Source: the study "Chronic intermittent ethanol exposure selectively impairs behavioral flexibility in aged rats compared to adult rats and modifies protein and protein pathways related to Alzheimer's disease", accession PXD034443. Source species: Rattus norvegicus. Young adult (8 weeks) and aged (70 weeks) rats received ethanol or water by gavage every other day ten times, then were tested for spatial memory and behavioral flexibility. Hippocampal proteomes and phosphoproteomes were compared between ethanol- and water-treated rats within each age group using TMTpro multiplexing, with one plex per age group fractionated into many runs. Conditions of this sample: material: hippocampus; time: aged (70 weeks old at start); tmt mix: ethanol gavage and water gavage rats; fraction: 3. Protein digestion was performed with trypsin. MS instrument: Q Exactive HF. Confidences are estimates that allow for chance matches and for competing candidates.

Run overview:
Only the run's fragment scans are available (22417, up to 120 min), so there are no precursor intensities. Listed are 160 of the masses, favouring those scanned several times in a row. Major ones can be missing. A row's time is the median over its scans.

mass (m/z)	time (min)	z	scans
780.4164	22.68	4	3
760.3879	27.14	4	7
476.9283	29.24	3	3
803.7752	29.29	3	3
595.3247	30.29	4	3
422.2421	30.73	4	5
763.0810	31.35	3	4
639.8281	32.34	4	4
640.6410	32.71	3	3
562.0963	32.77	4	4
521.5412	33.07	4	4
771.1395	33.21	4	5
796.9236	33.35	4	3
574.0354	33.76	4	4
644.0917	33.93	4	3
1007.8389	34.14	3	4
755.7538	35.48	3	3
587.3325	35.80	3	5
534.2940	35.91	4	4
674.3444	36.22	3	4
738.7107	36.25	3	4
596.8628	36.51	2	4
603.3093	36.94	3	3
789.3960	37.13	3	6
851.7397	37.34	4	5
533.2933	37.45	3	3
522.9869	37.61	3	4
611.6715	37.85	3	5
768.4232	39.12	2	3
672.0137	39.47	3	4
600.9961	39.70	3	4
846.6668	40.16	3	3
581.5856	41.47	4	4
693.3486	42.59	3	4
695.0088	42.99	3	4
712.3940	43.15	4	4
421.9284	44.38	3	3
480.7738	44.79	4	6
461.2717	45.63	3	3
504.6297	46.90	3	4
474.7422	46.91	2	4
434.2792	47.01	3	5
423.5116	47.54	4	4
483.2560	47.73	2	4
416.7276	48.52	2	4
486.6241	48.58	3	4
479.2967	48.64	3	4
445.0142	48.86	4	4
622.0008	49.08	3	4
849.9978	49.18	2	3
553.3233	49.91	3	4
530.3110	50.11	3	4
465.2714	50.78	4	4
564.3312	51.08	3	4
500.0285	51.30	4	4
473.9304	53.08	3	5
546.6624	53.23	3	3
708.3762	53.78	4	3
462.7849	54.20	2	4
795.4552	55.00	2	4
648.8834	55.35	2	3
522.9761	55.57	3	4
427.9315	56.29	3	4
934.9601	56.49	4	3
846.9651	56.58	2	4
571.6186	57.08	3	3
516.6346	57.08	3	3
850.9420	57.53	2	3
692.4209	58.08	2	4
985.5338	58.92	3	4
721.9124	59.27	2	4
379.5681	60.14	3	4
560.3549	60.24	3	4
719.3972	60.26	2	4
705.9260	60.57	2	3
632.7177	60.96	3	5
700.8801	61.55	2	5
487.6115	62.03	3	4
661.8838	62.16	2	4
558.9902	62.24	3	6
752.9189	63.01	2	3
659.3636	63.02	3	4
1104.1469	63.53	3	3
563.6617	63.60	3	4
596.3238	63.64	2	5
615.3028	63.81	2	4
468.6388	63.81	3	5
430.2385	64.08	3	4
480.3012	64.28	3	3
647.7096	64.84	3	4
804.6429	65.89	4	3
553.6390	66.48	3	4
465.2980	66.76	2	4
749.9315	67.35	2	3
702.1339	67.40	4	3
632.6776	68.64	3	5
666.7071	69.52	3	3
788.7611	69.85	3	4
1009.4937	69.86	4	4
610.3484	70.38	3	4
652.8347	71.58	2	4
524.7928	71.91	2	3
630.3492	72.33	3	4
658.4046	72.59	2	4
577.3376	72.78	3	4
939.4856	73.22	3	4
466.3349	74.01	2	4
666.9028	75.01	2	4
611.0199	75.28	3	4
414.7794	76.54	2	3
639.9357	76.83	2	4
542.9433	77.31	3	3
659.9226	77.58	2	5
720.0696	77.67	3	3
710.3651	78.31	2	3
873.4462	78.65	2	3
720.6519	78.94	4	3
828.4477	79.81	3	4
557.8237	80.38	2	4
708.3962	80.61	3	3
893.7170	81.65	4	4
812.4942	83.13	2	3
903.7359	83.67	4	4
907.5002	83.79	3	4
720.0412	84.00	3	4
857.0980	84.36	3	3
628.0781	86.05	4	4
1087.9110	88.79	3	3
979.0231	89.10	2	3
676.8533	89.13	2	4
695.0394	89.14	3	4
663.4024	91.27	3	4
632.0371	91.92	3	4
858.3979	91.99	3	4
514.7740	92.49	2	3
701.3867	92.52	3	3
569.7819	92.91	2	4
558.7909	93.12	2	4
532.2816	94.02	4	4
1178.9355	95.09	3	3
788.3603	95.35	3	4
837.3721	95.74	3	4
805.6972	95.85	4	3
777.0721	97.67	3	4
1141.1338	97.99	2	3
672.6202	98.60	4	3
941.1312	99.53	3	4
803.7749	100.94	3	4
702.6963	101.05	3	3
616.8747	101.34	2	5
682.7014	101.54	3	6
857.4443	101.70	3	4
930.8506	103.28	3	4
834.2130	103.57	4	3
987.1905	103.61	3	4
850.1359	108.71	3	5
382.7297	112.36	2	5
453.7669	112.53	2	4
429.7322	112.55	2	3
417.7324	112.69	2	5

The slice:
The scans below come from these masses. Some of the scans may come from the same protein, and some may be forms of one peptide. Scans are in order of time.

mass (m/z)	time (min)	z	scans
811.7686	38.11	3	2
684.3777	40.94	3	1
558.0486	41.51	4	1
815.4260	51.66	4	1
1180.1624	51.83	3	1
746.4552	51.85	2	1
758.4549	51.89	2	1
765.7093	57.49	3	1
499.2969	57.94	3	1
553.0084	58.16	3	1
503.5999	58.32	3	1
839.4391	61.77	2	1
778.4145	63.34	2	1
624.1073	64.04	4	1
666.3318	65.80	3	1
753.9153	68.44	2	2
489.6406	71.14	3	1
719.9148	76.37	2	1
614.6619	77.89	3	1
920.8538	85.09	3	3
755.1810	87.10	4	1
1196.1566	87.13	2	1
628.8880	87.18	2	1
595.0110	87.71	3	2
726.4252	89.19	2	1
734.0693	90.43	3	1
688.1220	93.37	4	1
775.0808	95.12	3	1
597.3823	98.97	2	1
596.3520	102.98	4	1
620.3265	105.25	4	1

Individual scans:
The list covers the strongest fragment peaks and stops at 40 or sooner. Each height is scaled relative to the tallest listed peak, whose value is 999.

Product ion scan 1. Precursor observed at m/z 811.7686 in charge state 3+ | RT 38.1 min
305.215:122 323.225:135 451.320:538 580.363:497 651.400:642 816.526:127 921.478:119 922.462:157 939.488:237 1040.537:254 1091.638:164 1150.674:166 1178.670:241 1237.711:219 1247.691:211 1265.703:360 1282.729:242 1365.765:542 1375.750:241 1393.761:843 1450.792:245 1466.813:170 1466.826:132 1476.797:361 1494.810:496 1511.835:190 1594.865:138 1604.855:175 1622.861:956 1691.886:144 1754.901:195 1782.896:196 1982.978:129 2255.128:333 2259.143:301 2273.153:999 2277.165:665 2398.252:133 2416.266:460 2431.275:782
Best match: [TMTpro]-RELLSTSSSQTQC[Carbamidomethyl]AEK[TMTpro]
Certainty: 0.98
Protein: WD repeat-containing protein 91 (Wdr91, B2RYI0)
Annotation: 305.215 = tag ion; 451.320 = y1; 580.363 = y2; 651.400 = y3; 816.526 = b4; 921.478 = y5-H2O; 939.488 = y5; 1040.537 = y6; 1091.638 = b7; 1150.674 = a8; 1178.670 = b8; 1237.711 = a9; 1247.691 = b9-H2O; 1265.703 = b9; 1365.765 = a10; 1375.750 = b10-H2O; 1393.761 = b10; 1466.813 = a11; 1476.797 = b11-H2O; 1494.810 = b11; 1594.865 = a12; 1604.855 = b12-H2O; 1622.861 = b12; 1754.901 = a13; 1782.896 = b13; 1982.978 = b15

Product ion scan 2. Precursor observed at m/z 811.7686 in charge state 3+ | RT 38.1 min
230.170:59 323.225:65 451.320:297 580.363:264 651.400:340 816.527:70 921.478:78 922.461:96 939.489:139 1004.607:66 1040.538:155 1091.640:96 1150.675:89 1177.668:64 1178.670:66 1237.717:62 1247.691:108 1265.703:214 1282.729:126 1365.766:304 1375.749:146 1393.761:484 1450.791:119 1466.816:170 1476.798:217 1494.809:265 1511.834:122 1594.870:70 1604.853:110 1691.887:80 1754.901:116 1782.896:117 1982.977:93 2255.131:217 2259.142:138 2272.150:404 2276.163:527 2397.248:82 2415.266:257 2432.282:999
The same precursor as scan 1 and at about the same time. The peaks in common include scan 1's b11, b13, b15, y1, y2, y3, y5 and y6.
Best match: [TMTpro]-RELLSTSSSQTQC[Carbamidomethyl]AEK[TMTpro]
Certainty: 0.98
Protein: WD repeat-containing protein 91 (Wdr91, B2RYI0)
Annotation: 451.320 = y1; 580.363 = y2; 651.400 = y3; 816.527 = b4; 921.478 = y5-H2O; 939.489 = y5; 1004.607 = b6; 1040.538 = y6; 1091.640 = b7; 1150.675 = a8; 1178.670 = b8; 1247.691 = b9-H2O; 1265.703 = b9; 1365.766 = a10; 1375.749 = b10-H2O; 1393.761 = b10; 1466.816 = a11; 1476.798 = b11-H2O; 1494.809 = b11; 1604.853 = b12-H2O; 1754.901 = a13; 1782.896 = b13; 1982.977 = b15

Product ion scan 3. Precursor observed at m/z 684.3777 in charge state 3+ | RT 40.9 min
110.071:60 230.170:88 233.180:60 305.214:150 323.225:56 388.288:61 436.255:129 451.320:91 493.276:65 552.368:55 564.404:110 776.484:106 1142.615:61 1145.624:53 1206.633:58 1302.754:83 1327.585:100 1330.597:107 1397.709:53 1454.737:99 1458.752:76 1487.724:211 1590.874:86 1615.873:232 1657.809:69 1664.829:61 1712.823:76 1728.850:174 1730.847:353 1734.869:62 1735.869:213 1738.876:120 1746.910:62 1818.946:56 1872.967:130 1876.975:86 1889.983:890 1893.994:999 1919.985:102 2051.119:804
Best match: [TMTpro]-MGPGAASGGERPN[Deamidated]LK[TMTpro]
Certainty: 0.65
Protein: Ras-related protein Rab-1B (Rab1b, P10536), if the peptide is right
Annotation: 305.214 = tag ion; 436.255 = b1; 451.320 = y1; 493.276 = b2; 564.404 = y2; 776.484 = y4; 1487.724 = b13; 1615.873 = y14; 2051.119 = parent

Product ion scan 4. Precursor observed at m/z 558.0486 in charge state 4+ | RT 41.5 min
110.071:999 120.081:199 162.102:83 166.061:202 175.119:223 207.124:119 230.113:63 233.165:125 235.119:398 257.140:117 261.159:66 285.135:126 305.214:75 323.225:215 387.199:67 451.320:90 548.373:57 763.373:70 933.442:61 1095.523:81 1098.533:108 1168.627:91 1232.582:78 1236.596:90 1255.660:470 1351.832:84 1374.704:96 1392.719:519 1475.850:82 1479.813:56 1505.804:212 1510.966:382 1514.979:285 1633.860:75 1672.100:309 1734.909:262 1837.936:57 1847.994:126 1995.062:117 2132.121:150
Best match: not identified

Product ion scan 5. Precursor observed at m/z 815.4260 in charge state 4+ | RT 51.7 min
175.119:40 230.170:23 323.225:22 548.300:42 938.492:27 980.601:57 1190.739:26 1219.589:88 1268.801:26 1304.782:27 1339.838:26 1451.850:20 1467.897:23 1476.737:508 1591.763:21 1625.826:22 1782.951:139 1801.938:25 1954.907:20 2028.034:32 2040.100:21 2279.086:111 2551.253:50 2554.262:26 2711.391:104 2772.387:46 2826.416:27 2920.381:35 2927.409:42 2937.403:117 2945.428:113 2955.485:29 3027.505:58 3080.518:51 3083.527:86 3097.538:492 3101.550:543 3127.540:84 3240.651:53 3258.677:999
Best match: [TMTpro]-QDK[TMTpro]PINFSEDTRPSPC[Carbamidomethyl]YQLAQR
Certainty: 0.99
Protein: Large ribosomal subunit protein mL38 (Mrpl38, Q5PQN9)
Annotation: 175.119 = y1; 548.300 = b2; 980.601 = b3; 1190.739 = b5; 1219.589 = y10; 1304.782 = b6; 1451.850 = b7; 1476.737 = y12; 1591.763 = y13; 1782.951 = b10; 1954.907 = y16; 2040.100 = b12; 2279.086 = y19; 2711.391 = y20; 2772.387 = b18; 2826.416 = y21; 3258.677 = parent
Apparently also in the isolation window: [TMTpro]-VLRPQVTAVAQQNQGEAPEPQDM[Oxidation]K[TMTpro] (4+), giving 938.492 = y5; 1268.801 = b9; 1339.838 = b10; 1467.897 = b11

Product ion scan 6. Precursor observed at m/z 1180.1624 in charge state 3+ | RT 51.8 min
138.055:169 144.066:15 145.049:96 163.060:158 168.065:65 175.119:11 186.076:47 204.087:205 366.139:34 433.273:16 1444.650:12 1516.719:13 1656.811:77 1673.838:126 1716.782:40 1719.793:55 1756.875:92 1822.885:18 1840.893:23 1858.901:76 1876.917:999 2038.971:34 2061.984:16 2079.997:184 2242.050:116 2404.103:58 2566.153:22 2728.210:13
Best match: [TMTpro]-QYN[Glycan:HexNAc2Hex9]STNMGLWR
Certainty: 0.90
Protein: Transmembrane protein 178B (Tmem178b, A0ABK0LV37)
Annotation: 138.055 = ox HexNAc fragment; 144.066 = ox HexNAc fragment; 168.065 = ox HexNAc-2H2O; 175.119 = y1; 186.076 = ox HexNAc-H2O; 204.087 = ox HexNAc; 366.139 = ox HexHexNAc; 433.273 = b1; 1673.838 = Y0; 1876.917 = Y1; 2079.997 = Y2; 2242.050 = Y3; 2404.103 = Y4; 2566.153 = Y5

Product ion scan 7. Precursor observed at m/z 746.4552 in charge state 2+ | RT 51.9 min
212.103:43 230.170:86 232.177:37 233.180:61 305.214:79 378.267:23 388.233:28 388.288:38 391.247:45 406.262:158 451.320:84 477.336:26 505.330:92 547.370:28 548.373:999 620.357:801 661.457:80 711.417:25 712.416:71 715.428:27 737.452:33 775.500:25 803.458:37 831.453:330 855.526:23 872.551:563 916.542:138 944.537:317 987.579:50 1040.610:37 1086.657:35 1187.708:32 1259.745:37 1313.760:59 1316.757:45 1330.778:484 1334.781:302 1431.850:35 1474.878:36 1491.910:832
Best match: [TMTpro]-TVDPNIPK[TMTpro]
Certainty: 0.99
Protein: Palmitoyl thioesterase CPT1C (Cpt1c, F1LN46)
Annotation: 212.103 = int PN; 305.214 = tag ion; 378.267 = a1; 406.262 = b1; 451.320 = y1; 477.336 = a2; 505.330 = b2; 548.373 = y2; 620.357 = b3; 661.457 = y3; 737.452 = parent-H2O++; 775.500 = y4; 803.458 = a5; 831.453 = b5; 855.526 = y5-NH3; 872.551 = y5; 916.542 = a6; 944.537 = b6; 987.579 = y6; 1086.657 = y7; 1491.910 = parent

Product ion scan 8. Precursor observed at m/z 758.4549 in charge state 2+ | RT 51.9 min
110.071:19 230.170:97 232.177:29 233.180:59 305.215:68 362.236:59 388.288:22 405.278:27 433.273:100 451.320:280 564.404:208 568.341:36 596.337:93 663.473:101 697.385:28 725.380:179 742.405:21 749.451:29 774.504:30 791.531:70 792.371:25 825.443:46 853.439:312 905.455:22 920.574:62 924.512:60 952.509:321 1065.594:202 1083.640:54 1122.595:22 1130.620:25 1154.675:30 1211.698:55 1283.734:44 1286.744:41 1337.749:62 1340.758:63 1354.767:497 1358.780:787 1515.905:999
Best match: [TMTpro]-GAYEQVIK[TMTpro]
Certainty: 0.99
Protein: Calcium-transporting ATPase type 2C member 1 (Atp2c1, Q64566)
Annotation: 305.215 = tag ion; 362.236 = b1; 405.278 = a2; 433.273 = b2; 451.320 = y1; 564.404 = y2; 568.341 = a3; 596.337 = b3; 663.473 = y3; 697.385 = a4; 725.380 = b4; 749.451 = parent-H2O++; 774.504 = y4-NH3; 791.531 = y4; 825.443 = a5; 853.439 = b5; 920.574 = y5; 924.512 = a6; 952.509 = b6; 1065.594 = b7; 1083.640 = y6; 1154.675 = y7; 1515.905 = parent

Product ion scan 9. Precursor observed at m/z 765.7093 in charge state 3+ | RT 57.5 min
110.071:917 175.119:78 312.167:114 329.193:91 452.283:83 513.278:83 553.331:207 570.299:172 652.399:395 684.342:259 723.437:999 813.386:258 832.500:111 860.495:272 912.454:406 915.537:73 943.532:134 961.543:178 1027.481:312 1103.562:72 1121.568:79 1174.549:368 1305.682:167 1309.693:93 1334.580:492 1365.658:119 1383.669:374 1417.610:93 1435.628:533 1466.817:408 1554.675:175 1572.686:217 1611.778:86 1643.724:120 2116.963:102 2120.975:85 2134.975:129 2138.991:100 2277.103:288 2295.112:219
Best match: [TMTpro]-FTVAHTC[Carbamidomethyl]FDVENGPSPGR
Certainty: 0.99
Protein: Isoform 3 of 3',5'-cyclic-AMP phosphodiesterase 4B (Pde4b, P14646-1) (or a close relative)
Annotation: 110.071 = H immonium; 175.119 = y1; 312.167 = y3-NH3; 329.193 = y3; 452.283 = b1; 513.278 = y5; 553.331 = b2; 570.299 = y6; 652.399 = b3; 684.342 = y7; 723.437 = b4; 813.386 = y8; 832.500 = a5; 860.495 = b5; 912.454 = y9; 943.532 = b6-H2O; 961.543 = b6; 1027.481 = y10; 1103.562 = b7-H2O; 1121.568 = b7; 1174.549 = y11; 1334.580 = y12; 1365.658 = b9-H2O; 1383.669 = b9; 1417.610 = y13-H2O; 1435.628 = y13; 1554.675 = y14-H2O; 1572.686 = y14; 1611.778 = b11; 1643.724 = y15; 2295.112 = parent

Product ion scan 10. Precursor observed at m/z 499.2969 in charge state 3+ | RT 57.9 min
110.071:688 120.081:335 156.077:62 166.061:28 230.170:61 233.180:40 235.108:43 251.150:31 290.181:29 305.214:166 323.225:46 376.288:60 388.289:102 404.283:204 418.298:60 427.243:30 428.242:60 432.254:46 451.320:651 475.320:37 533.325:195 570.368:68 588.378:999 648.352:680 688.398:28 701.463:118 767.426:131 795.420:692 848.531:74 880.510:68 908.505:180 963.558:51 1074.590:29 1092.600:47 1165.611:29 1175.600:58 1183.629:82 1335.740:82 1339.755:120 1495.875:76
Best match: [TMTpro]-TEYPLHK[TMTpro]
Certainty: 0.30
Protein: Ankyrin repeat and FYVE domain containing 1 (Ankfy1, A0A8I5Y6Q8), if the peptide is right
Annotation: 110.071 = H immonium; 251.150 = int LH; 305.214 = tag ion; 451.320 = y1; 570.368 = y2-H2O; 588.378 = y2; 701.463 = y3; 767.426 = a4; 795.420 = b4; 880.510 = a5; 908.505 = b5; 1495.875 = parent

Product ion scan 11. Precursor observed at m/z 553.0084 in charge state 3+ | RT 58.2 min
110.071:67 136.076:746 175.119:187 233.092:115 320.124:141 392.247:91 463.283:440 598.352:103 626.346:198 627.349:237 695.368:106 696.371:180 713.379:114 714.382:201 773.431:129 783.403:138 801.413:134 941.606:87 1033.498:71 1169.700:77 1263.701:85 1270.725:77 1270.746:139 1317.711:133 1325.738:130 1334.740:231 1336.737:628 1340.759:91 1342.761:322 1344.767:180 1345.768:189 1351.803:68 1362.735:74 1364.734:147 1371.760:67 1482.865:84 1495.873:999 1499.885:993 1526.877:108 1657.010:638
Best match: [TMTpro]-FK[TMTpro]GPMTVLR
Certainty: 0.90
Protein: Gamma-aminobutyric acid receptor subunit alpha-1 (Gabra1, P62813)
Annotation: 175.119 = y1; 773.431 = y7; 941.606 = b3; 1169.700 = b5; 1270.746 = b6; 1351.803 = b7-H2O; 1657.010 = parent

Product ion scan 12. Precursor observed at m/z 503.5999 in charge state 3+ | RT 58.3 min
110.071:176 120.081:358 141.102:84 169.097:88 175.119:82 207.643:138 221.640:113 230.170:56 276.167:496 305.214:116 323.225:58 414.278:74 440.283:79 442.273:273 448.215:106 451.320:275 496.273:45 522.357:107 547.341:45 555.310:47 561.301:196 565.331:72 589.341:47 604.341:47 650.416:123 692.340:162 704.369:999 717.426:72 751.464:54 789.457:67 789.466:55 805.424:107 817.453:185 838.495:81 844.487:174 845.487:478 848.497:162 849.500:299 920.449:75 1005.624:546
Best match: [TMTpro]-HFDLMIGDTR
Certainty: 0.99
Protein: Transcription elongation factor, mitochondrial (Tefm, Q4KM51)
Annotation: 110.071 = H immonium; 120.081 = F immonium; 175.119 = y1; 221.640 = b1++; 276.167 = y2; 305.214 = tag ion; 414.278 = a1; 442.273 = b1; 448.215 = y4; 561.301 = y5; 589.341 = b2; 692.340 = y6; 704.369 = b3; 789.457 = a4; 805.424 = y7; 817.453 = b4; 920.449 = y8

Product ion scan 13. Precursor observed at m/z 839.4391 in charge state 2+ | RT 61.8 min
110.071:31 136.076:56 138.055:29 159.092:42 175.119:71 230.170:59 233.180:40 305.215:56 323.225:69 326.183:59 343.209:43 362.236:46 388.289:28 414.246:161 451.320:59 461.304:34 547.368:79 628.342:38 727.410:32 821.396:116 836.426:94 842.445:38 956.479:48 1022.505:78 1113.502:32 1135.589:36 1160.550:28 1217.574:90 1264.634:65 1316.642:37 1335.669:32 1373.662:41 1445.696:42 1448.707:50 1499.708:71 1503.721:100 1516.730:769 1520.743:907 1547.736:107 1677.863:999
Best match: [TMTpro]-GVGSC[Carbamidomethyl]AWLEAPAR
Certainty: 0.99
Protein: Carbohydrate deacetylase (Ydjc, G3V683)
Annotation: 159.092 = W immonium; 175.119 = y1; 305.215 = tag ion; 326.183 = y3-NH3; 343.209 = y3; 362.236 = b1; 414.246 = y4; 461.304 = b2; 836.426 = b6; 842.445 = y7; 1022.505 = b7; 1135.589 = b8; 1160.550 = y10; 1217.574 = y11; 1264.634 = b9; 1316.642 = y12; 1335.669 = b10; 1677.863 = parent

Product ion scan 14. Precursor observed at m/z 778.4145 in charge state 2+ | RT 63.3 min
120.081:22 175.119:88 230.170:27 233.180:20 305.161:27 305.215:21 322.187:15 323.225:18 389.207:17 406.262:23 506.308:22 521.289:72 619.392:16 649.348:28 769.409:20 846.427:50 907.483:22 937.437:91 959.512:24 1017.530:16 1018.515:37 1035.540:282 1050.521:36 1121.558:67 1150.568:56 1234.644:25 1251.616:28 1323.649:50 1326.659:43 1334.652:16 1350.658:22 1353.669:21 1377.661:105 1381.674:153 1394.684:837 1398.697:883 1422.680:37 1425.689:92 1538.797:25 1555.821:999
Best match: [TMTpro]-TDQQC[Carbamidomethyl]LALFR
Certainty: 0.99
Protein: Palmitoyl thioesterase CPT1C (Cpt1c, F1LN46)
Annotation: 120.081 = F immonium; 175.119 = y1; 305.161 = y2-NH3; 305.215 = tag ion; 322.187 = y2; 406.262 = b1; 506.308 = y4; 521.289 = b2; 619.392 = y5; 649.348 = b3; 769.409 = parent-H2O++; 907.483 = y7; 937.437 = b5; 1018.515 = y8-NH3; 1035.540 = y8; 1050.521 = b6; 1121.558 = b7; 1150.568 = y9; 1234.644 = b8; 1555.821 = parent

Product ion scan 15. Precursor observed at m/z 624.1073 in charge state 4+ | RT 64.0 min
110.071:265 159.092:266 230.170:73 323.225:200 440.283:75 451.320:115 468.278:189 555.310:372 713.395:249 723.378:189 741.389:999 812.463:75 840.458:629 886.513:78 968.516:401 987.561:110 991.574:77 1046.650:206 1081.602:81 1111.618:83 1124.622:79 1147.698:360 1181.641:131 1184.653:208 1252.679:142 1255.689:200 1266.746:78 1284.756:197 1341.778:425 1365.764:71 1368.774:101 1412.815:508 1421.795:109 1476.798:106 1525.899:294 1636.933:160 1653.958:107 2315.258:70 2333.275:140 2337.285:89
Best match: [TMTpro]-TYVGDQLQRTSK[TMTpro]VYAR
Certainty: 0.90
Protein: RAN binding protein 17 (Ranbp17, A0ABK0LZS6)
Annotation: 1111.618 = y7-NH3; 1124.622 = b14++; 1266.746 = y8-H2O; 1284.756 = y8; 1412.815 = y9; 1525.899 = y10; 1636.933 = y11-NH3; 1653.958 = y11

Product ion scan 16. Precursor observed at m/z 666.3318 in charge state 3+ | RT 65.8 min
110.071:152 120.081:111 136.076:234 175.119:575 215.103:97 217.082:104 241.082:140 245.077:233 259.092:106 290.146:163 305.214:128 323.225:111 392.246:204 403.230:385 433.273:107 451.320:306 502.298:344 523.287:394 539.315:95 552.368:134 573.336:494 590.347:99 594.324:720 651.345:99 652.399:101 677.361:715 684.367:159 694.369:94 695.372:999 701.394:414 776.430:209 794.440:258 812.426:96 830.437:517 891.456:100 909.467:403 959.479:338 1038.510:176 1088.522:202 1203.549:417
Best match: [TMTpro]-SMATVDEEEQAVLDR
Certainty: 0.99
Protein: NudC domain containing 3 (Nudcd3, A0A8I6A4I4)
Annotation: 175.119 = y1; 215.103 = int VD; 217.082 = int DE-CO; 241.082 = int EE-H2O; 245.077 = int DE; 259.092 = int EE; 290.146 = y2; 305.214 = tag ion; 392.246 = b1; 403.230 = y3; 502.298 = y4; 523.287 = b2; 573.336 = y5; 594.324 = b3; 677.361 = b4-H2O; 684.367 = y6-NH3; 695.372 = b4; 701.394 = y6; 776.430 = b5-H2O; 794.440 = b5; 812.426 = y7-H2O; 830.437 = y7; 891.456 = b6-H2O; 909.467 = b6; 959.479 = y8; 1038.510 = b7; 1088.522 = y9; 1203.549 = y10

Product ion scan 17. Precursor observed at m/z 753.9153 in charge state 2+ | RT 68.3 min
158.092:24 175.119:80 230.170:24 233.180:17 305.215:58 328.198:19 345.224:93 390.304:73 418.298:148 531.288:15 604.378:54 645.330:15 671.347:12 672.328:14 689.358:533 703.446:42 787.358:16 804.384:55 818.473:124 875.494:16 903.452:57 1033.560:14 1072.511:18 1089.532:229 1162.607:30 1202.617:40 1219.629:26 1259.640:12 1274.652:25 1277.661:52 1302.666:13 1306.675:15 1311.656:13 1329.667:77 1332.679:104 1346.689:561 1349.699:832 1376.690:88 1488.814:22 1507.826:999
Best match: [TMTpro]-IWVDGTGEGLR
Certainty: 0.99
Protein: Glutamine synthetase (Glul, P09606)
Annotation: 158.092 = y1-NH3; 175.119 = y1; 305.215 = tag ion; 328.198 = y3-NH3; 345.224 = y3; 390.304 = a1; 418.298 = b1; 531.288 = y5; 604.378 = b2; 671.347 = y7-H2O; 672.328 = y7-NH3; 689.358 = y7; 703.446 = b3; 787.358 = y8-NH3; 804.384 = y8; 818.473 = b4; 875.494 = b5; 903.452 = y9; 1033.560 = b7; 1072.511 = y10-NH3; 1089.532 = y10; 1162.607 = b8; 1219.629 = b9

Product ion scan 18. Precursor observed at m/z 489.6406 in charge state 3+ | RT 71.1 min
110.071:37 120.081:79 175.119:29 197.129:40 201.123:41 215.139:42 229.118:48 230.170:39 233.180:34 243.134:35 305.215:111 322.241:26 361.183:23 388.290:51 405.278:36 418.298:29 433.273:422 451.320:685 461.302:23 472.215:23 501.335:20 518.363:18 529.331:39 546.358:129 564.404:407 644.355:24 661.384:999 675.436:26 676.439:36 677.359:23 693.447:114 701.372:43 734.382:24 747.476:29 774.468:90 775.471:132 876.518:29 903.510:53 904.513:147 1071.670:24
Best match: [TMTpro]-QLDLELK[TMTpro]
Certainty: 0.65
Lower-ranked matches: [TMTpro]-QLDIELK[TMTpro] (0.25); [TMTpro]-LQDLELK[TMTpro] (0.05)
Protein: Ankyrin repeat and FYVE domain containing 1 (Ankfy1, A0A8I5Y6Q8)
Annotation under the best match: 201.123 = int LD-CO; 215.139 = int LE-CO; 229.118 = int LD; 243.134 = int LE; 305.215 = tag ion; 405.278 = a1; 433.273 = b1; 451.320 = y1; 518.363 = a2; 529.331 = b2-NH3; 546.358 = b2; 564.404 = y2; 644.355 = b3-NH3; 661.384 = b3; 675.436 = y3-H2O; 693.447 = y3; 774.468 = b4; 903.510 = b5

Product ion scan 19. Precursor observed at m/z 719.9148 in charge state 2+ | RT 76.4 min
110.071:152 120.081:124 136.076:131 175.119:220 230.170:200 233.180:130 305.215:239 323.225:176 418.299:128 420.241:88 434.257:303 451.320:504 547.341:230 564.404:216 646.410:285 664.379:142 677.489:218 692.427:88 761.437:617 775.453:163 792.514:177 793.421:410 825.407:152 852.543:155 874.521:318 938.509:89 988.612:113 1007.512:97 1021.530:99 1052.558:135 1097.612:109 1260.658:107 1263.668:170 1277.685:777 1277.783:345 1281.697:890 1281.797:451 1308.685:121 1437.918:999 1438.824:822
Best match: [TMTpro]-LLDEYNLVR
Certainty: 0.99
Protein: Neurogenic locus notch homolog protein 1 (Notch1, Q07008)
Annotation: 136.076 = Y immonium; 175.119 = y1; 305.215 = tag ion; 418.299 = b1; 646.410 = b3; 664.379 = y5; 775.453 = b4; 793.421 = y6; 938.509 = b5; 1021.530 = y8; 1052.558 = b6; 1438.824 = parent
Apparently also in the isolation window: [TMTpro]-EIVDIIK[TMTpro] (2+), giving 451.320 = y1; 547.341 = b2; 564.404 = y2; 677.489 = y3; 761.437 = b4; 792.514 = y4; 874.521 = b5

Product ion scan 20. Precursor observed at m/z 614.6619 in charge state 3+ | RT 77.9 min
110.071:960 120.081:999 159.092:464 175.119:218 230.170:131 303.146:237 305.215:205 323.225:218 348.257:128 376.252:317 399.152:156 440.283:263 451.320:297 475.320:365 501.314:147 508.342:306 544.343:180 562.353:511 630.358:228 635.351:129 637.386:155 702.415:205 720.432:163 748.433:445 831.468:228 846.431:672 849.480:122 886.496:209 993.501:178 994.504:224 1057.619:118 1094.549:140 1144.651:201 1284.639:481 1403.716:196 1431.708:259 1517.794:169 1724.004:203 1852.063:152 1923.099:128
Best match: [TMTpro]-AVSWTFSEENVIR
Certainty: 0.99
Protein: Thioredoxin-related transmembrane protein 2 (Tmx2, Q5XIK2)
Annotation: 120.081 = F immonium; 159.092 = W immonium; 175.119 = y1; 305.215 = tag ion; 348.257 = a1; 376.252 = b1; 475.320 = b2; 501.314 = y4; 544.343 = b3-H2O; 562.353 = b3; 630.358 = y5; 720.432 = a4; 748.433 = b4; 831.468 = b5-H2O; 846.431 = y7; 849.480 = b5; 993.501 = y8; 1094.549 = y9

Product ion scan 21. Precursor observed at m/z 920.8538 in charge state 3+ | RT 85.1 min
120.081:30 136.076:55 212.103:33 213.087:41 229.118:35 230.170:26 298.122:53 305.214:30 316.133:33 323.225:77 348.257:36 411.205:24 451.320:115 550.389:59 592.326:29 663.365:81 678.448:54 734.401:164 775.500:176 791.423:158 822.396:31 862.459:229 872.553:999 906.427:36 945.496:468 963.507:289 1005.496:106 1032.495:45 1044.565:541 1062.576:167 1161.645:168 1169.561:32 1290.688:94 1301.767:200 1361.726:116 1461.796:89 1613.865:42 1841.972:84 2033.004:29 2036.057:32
Best match: [TMTpro]-GTEAAGATVVEAVPMSLPPQVK[TMTpro]
Certainty: 0.99
Protein: Alpha-1-antiproteinase (Serpina1, P17475)
Annotation: 229.118 = int VE; 298.122 = int PMS-H2O; 305.214 = tag ion; 316.133 = int PMS; 451.320 = y1; 550.389 = y2; 592.326 = b3; 663.365 = b4; 678.448 = y3; 734.401 = b5; 775.500 = y4; 791.423 = b6; 862.459 = b7; 872.553 = y5; 945.496 = b8-H2O; 963.507 = b8; 1044.565 = b9-H2O; 1062.576 = b9; 1161.645 = b10; 1290.688 = b11; 1361.726 = b12

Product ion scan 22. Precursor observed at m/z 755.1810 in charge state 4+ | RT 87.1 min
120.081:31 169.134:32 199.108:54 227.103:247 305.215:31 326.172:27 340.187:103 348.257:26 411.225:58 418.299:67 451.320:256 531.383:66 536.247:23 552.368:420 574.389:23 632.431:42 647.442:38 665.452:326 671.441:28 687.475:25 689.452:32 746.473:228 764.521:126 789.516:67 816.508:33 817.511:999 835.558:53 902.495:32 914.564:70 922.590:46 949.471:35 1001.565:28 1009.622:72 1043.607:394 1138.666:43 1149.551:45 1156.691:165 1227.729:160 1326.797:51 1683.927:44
Best match: [TMTpro]-IITGGAPELAVEGNGPVESSAVLTK[TMTpro]
Certainty: 0.99
Protein: Cleavage stimulation factor subunit 3 (Cstf3, F1M4W7)
Annotation: 199.108 = int PE-CO; 227.103 = int PE; 305.215 = tag ion; 326.172 = int PVE; 340.187 = int PEL; 411.225 = int APEL; 418.299 = b1; 451.320 = y1; 531.383 = b2; 552.368 = y2; 632.431 = b3; 647.442 = y3-H2O; 665.452 = y3; 671.441 = b4-H2O; 689.452 = b4; 746.473 = b5; 764.521 = y4; 789.516 = a6; 817.511 = b6; 835.558 = y5; 914.564 = b7; 922.590 = y6; 1009.622 = y7; 1043.607 = b8; 1138.666 = y8; 1156.691 = b9; 1227.729 = b10; 1326.797 = b11; 1683.927 = b15
Apparently also in the isolation window: [TMTpro]-GHYTEGAELVDSVLDVVR (3+), giving 902.495 = y8; 949.471 = b6; 1001.565 = y9; 1149.551 = b8

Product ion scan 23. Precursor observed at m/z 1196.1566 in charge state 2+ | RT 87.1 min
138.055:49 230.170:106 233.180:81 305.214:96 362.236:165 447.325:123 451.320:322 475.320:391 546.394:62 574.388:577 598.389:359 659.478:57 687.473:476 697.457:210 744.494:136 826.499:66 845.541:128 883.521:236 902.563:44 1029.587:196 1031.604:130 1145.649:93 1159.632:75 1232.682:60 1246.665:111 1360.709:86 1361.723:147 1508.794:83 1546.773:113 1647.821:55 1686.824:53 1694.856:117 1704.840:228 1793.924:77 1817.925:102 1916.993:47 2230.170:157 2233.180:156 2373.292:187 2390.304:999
Best match: [TMTpro]-GIVIGTGENSEFGEVFK[TMTpro]
Certainty: 0.99
Protein: Calcium-transporting ATPase type 2C member 1 (Atp2c1, Q64566)
Annotation: 305.214 = tag ion; 362.236 = b1; 447.325 = a2; 451.320 = y1; 475.320 = b2; 546.394 = a3; 574.388 = b3; 598.389 = y2; 659.478 = a4; 687.473 = b4; 697.457 = y3; 744.494 = b5; 826.499 = y4; 845.541 = b6; 883.521 = y5; 902.563 = b7; 1031.604 = b8; 1145.649 = b9; 1159.632 = y7; 1232.682 = b10; 1246.665 = y8; 1360.709 = y9; 1361.723 = b11; 1508.794 = b12; 1546.773 = y11; 1647.821 = y12; 1686.824 = y13-H2O; 1694.856 = b14; 1704.840 = y13; 1793.924 = b15; 1817.925 = y14; 1916.993 = y15

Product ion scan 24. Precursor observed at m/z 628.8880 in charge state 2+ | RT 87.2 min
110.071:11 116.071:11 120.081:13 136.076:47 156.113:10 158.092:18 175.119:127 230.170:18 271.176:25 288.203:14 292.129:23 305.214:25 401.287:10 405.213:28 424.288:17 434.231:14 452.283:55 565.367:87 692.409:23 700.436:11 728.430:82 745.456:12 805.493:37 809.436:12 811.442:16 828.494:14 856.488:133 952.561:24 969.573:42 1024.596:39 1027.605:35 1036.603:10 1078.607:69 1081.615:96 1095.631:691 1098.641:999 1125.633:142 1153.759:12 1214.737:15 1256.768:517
Best match: [TMTpro]-YLFQILR
Certainty: 0.50
Protein: Cyclin-dependent kinase-like 3 (Cdkl3, Q9JM01), if the peptide is right
Annotation: 120.081 = F immonium; 136.076 = Y immonium; 158.092 = y1-NH3; 175.119 = y1; 271.176 = y2-NH3; 288.203 = y2; 305.214 = tag ion; 401.287 = y3; 700.436 = a3; 728.430 = b3; 828.494 = a4; 856.488 = b4; 969.573 = b5; 1256.768 = parent

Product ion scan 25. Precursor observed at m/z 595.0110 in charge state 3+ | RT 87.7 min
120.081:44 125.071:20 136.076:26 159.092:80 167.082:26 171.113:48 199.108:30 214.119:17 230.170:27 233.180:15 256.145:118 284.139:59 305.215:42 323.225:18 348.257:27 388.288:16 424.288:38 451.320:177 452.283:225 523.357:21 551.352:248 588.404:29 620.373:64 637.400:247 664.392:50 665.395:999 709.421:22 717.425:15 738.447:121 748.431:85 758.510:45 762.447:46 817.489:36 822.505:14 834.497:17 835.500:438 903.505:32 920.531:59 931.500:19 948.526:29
Best match: [TMTpro]-FVNPWPTWK[TMTpro]
Certainty: 0.99
Protein: N-acyl-phosphatidylethanolamine-hydrolyzing phospholipase D (Napepld, Q769K2)
Annotation: 120.081 = F immonium; 159.092 = W immonium; 171.113 = int PT-CO; 199.108 = int PT; 214.119 = int VN; 256.145 = int PW-CO; 284.139 = int PW; 305.215 = tag ion; 424.288 = a1; 451.320 = y1; 452.283 = b1; 523.357 = a2; 551.352 = b2; 620.373 = y2-NH3; 637.400 = y2; 665.395 = b3; 738.447 = y3; 762.447 = b4; 817.489 = y4-H2O; 835.500 = y4; 920.531 = a5; 931.500 = b5-NH3; 948.526 = b5

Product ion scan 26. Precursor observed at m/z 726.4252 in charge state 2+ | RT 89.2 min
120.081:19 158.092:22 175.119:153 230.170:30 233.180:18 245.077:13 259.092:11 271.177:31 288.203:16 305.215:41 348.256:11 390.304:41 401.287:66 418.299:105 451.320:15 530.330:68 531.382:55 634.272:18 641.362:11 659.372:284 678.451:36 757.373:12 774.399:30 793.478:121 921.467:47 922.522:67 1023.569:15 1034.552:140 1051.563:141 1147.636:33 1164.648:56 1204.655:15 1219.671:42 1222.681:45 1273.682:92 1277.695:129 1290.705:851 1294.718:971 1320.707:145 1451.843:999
Best match: [TMTpro]-ILFDEELLR
Certainty: 0.99
Protein: Gasdermin E (Gsdme, F1MAG0)
Annotation: 120.081 = F immonium; 158.092 = y1-NH3; 175.119 = y1; 271.177 = y2-NH3; 288.203 = y2; 305.215 = tag ion; 390.304 = a1; 401.287 = y3; 418.299 = b1; 530.330 = y4; 531.382 = b2; 641.362 = y5-H2O; 659.372 = y5; 678.451 = b3; 757.373 = y6-NH3; 774.399 = y6; 793.478 = b4; 921.467 = y7; 922.522 = b5; 1023.569 = a6; 1034.552 = y8; 1051.563 = b6; 1164.648 = b7; 1451.843 = parent

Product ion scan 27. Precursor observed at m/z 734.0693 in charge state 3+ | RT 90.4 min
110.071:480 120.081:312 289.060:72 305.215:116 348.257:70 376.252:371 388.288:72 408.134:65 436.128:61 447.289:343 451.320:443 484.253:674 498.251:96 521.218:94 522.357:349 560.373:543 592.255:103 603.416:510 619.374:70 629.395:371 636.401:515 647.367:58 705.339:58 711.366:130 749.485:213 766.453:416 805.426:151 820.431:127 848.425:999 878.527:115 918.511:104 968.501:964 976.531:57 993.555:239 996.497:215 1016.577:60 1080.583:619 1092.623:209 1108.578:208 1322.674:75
Best match: [TMTpro]-AALC[Trioxidation]HFIVDELNAK[TMTpro]
Certainty: 0.90
Protein: Beta-soluble NSF attachment protein (Napb, P85969)
Annotation: 110.071 = H immonium; 120.081 = F immonium; 289.060 = int C[Trioxidation]H; 305.215 = tag ion; 348.257 = a1; 376.252 = b1; 436.128 = int C[Trioxidation]HF; 447.289 = b2; 451.320 = y1; 498.251 = b6++; 522.357 = y2; 560.373 = b3; 619.374 = y3-NH3; 636.401 = y3; 711.366 = b4; 749.485 = y4; 820.431 = a5; 848.425 = b5; 878.527 = y5; 976.531 = y6-NH3; 993.555 = y6; 1080.583 = a7; 1092.623 = y7; 1108.578 = b7; 1322.674 = b9

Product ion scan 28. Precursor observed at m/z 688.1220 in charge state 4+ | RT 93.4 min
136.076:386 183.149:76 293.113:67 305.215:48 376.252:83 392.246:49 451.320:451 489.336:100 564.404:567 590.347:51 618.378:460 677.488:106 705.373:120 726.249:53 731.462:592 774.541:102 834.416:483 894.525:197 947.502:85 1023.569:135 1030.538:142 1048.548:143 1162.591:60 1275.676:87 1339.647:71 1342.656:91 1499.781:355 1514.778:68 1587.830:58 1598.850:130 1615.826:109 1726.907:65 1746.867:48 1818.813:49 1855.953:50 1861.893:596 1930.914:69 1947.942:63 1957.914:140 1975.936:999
Best match: unidentified

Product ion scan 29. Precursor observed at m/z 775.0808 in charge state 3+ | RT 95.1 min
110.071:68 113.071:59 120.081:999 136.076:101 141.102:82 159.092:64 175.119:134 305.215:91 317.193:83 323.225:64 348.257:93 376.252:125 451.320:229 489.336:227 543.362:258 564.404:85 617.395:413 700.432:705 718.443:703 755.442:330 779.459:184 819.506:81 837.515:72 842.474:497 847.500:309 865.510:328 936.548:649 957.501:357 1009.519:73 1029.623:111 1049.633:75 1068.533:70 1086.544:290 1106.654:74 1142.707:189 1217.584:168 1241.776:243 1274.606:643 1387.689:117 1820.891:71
Best match: [TMTpro]-ALQTFAIGMEDSPDLLAAR
Certainty: 0.99
Protein: Asparagine synthetase [glutamine-hydrolyzing] (Asns, P49088)
Annotation: 120.081 = F immonium; 175.119 = y1; 305.215 = tag ion; 317.193 = y3; 348.257 = a1; 376.252 = b1; 489.336 = b2; 543.362 = y5; 617.395 = b3; 700.432 = b4-H2O; 718.443 = b4; 755.442 = y7; 837.515 = a5; 842.474 = y8; 847.500 = b5-H2O; 865.510 = b5; 936.548 = b6; 957.501 = y9; 1049.633 = b7; 1068.533 = y10-H2O; 1086.544 = y10; 1106.654 = b8; 1217.584 = y11; 1274.606 = y12; 1387.689 = y13

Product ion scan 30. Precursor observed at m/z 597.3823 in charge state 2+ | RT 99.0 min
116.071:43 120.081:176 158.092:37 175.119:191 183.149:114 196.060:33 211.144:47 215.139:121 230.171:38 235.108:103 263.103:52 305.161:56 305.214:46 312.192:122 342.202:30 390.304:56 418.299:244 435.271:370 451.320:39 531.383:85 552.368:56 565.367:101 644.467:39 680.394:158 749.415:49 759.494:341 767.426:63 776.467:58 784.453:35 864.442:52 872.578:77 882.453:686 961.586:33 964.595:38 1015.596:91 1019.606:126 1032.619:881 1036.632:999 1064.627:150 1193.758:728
Best match: [TMTpro]-LLLDLFR
Certainty: 0.99
Protein: Spermatogenesis-defective protein 39 homolog (Vipas39, Q5PQN6)
Annotation: 120.081 = F immonium; 158.092 = y1-NH3; 175.119 = y1; 305.161 = y2-NH3; 305.214 = tag ion; 342.202 = int LLD; 390.304 = a1; 418.299 = b1; 435.271 = y3; 531.383 = b2; 644.467 = b3; 759.494 = b4; 776.467 = y6; 872.578 = b5; 1193.758 = parent

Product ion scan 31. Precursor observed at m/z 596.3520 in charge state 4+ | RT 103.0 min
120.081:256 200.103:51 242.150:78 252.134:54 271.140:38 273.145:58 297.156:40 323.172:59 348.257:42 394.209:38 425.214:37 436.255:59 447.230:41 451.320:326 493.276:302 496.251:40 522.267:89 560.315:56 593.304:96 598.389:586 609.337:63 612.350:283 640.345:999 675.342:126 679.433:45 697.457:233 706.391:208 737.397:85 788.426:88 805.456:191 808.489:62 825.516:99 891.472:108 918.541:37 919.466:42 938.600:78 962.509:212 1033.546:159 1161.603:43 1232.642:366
Best match: [TMTpro]-MGFPPGAAQALVLQVFK[TMTpro]
Certainty: 0.99
Protein: NudC domain containing 3 (Nudcd3, A0A8I6A4I4)
Annotation: 120.081 = F immonium; 200.103 = int AQ; 242.150 = int LQ; 252.134 = int PPG; 271.140 = int AAQ; 297.156 = int PGAA; 323.172 = int PPGA; 394.209 = int PPGAA; 425.214 = int PGAAQ; 436.255 = b1; 451.320 = y1; 493.276 = b2; 496.251 = int PGAAQA; 522.267 = int PPGAAQ; 598.389 = y2; 612.350 = a3; 640.345 = b3; 697.457 = y3; 737.397 = b4; 808.489 = y4-NH3; 825.516 = y4; 891.472 = b6; 938.600 = y5; 962.509 = b7; 1033.546 = b8; 1161.603 = b9; 1232.642 = b10

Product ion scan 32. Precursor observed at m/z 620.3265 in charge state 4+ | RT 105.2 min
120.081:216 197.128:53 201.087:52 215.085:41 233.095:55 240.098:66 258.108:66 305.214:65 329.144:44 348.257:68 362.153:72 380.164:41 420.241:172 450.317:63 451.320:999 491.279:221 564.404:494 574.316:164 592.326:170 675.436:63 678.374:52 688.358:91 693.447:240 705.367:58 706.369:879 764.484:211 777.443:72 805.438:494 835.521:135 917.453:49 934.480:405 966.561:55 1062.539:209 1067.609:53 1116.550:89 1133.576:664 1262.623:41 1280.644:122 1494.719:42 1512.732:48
Best match: [TMTpro]-N[Deamidated]ATNVEQAFMTMAAEIK[TMTpro]
Certainty: 0.99
Protein: Ras-related protein Rab-1B (Rab1b, P10536)
Annotation: 120.081 = F immonium; 201.087 = int AE; 215.085 = int MT-H2O; 233.095 = int MT; 240.098 = int EQ-H2O; 258.108 = int EQ; 305.214 = tag ion; 329.144 = int EQA; 362.153 = int FMT-H2O; 380.164 = int FMT; 420.241 = b1; 451.320 = y1; 491.279 = b2; 564.404 = y2; 574.316 = b3-H2O; 592.326 = b3; 675.436 = y3-H2O; 678.374 = a4; 688.358 = b4-H2O; 693.447 = y3; 706.369 = b4; 764.484 = y4; 777.443 = a5; 805.438 = b5; 835.521 = y5; 917.453 = b6-NH3; 934.480 = b6; 966.561 = y6; 1062.539 = b7; 1067.609 = y7; 1116.550 = b8-NH3; 1133.576 = b8; 1262.623 = b9-H2O; 1280.644 = b9; 1494.719 = b11-H2O; 1512.732 = b11

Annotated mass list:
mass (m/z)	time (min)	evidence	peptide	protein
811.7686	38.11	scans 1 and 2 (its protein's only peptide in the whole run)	[TMTpro]-RELLSTSSSQTQC[Carbamidomethyl]AEK[TMTpro]	Wdr91 (rests on one peptide)
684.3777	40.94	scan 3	[TMTpro]-MGPGAASGGERPN[Deamidated]LK[TMTpro] (uncertain)	Rab1b, if the peptide is right
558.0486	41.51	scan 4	unlabelled	-
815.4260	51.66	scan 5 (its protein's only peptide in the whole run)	[TMTpro]-QDK[TMTpro]PINFSEDTRPSPC[Carbamidomethyl]YQLAQR	Mrpl38 (rests on one peptide)
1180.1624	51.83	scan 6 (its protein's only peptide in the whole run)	[TMTpro]-QYN[Glycan:HexNAc2Hex9]STNMGLWR	Tmem178b (rests on one peptide)
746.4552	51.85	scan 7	[TMTpro]-TVDPNIPK[TMTpro]	Cpt1c
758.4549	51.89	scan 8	[TMTpro]-GAYEQVIK[TMTpro]	Atp2c1
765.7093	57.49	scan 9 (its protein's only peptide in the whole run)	[TMTpro]-FTVAHTC[Carbamidomethyl]FDVENGPSPGR	Pde4b (or a close relative) (rests on one peptide)
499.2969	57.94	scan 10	[TMTpro]-TEYPLHK[TMTpro] (only a guess)	Ankfy1, if the peptide is right
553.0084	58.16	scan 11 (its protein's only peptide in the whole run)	[TMTpro]-FK[TMTpro]GPMTVLR	Gabra1 (rests on one peptide)
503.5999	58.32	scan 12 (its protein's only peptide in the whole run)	[TMTpro]-HFDLMIGDTR	Tefm (rests on one peptide)
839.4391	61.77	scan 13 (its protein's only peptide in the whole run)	[TMTpro]-GVGSC[Carbamidomethyl]AWLEAPAR	Ydjc (rests on one peptide)
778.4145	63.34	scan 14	[TMTpro]-TDQQC[Carbamidomethyl]LALFR	Cpt1c
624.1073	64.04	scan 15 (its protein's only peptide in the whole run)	[TMTpro]-TYVGDQLQRTSK[TMTpro]VYAR	Ranbp17 (rests on one peptide)
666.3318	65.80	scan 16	[TMTpro]-SMATVDEEEQAVLDR	Nudcd3
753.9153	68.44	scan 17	[TMTpro]-IWVDGTGEGLR	Glul
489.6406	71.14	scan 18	[TMTpro]-QLDLELK[TMTpro] (I or L uncertain)	Ankfy1
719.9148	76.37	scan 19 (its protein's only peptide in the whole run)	[TMTpro]-LLDEYNLVR	Notch1 (rests on one peptide)
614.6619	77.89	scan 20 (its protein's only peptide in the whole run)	[TMTpro]-AVSWTFSEENVIR	Tmx2 (rests on one peptide)
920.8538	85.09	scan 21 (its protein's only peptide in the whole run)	[TMTpro]-GTEAAGATVVEAVPMSLPPQVK[TMTpro]	Serpina1 (rests on one peptide)
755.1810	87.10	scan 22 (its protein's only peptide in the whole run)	[TMTpro]-IITGGAPELAVEGNGPVESSAVLTK[TMTpro]	Cstf3 (rests on one peptide)
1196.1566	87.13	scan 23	[TMTpro]-GIVIGTGENSEFGEVFK[TMTpro]	Atp2c1
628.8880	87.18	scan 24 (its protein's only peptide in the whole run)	[TMTpro]-YLFQILR (only a guess)	Cdkl3, if the peptide is right (rests on one peptide)
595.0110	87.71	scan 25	[TMTpro]-FVNPWPTWK[TMTpro]	Napepld
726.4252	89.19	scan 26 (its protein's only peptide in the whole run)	[TMTpro]-ILFDEELLR	Gsdme (rests on one peptide)
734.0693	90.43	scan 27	[TMTpro]-AALC[Trioxidation]HFIVDELNAK[TMTpro]	Napb
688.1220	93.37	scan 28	unlabelled	-
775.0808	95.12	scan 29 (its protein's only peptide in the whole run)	[TMTpro]-ALQTFAIGMEDSPDLLAAR	Asns (rests on one peptide)
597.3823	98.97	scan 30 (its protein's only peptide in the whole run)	[TMTpro]-LLLDLFR	Vipas39 (rests on one peptide)
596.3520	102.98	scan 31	[TMTpro]-MGFPPGAAQALVLQVFK[TMTpro]	Nudcd3
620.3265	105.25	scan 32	[TMTpro]-N[Deamidated]ATNVEQAFMTMAAEIK[TMTpro]	Rab1b

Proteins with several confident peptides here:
- Scans 7 and 14: 2 peptides of Palmitoyl thioesterase CPT1C (Cpt1c, F1LN46). These scans cover residues 621-630 and 789-796 of its 801 residues.
- Scans 8 and 23: 2 peptides of Calcium-transporting ATPase type 2C member 1 (Atp2c1, Q64566). These scans cover residues 230-246 and 481-488 of its 919 residues.
- Scans 16 and 31: 2 peptides of NudC domain containing 3 (Nudcd3, A0A8I6A4I4). These scans cover residues 51-67 and 295-309 of its 363 residues.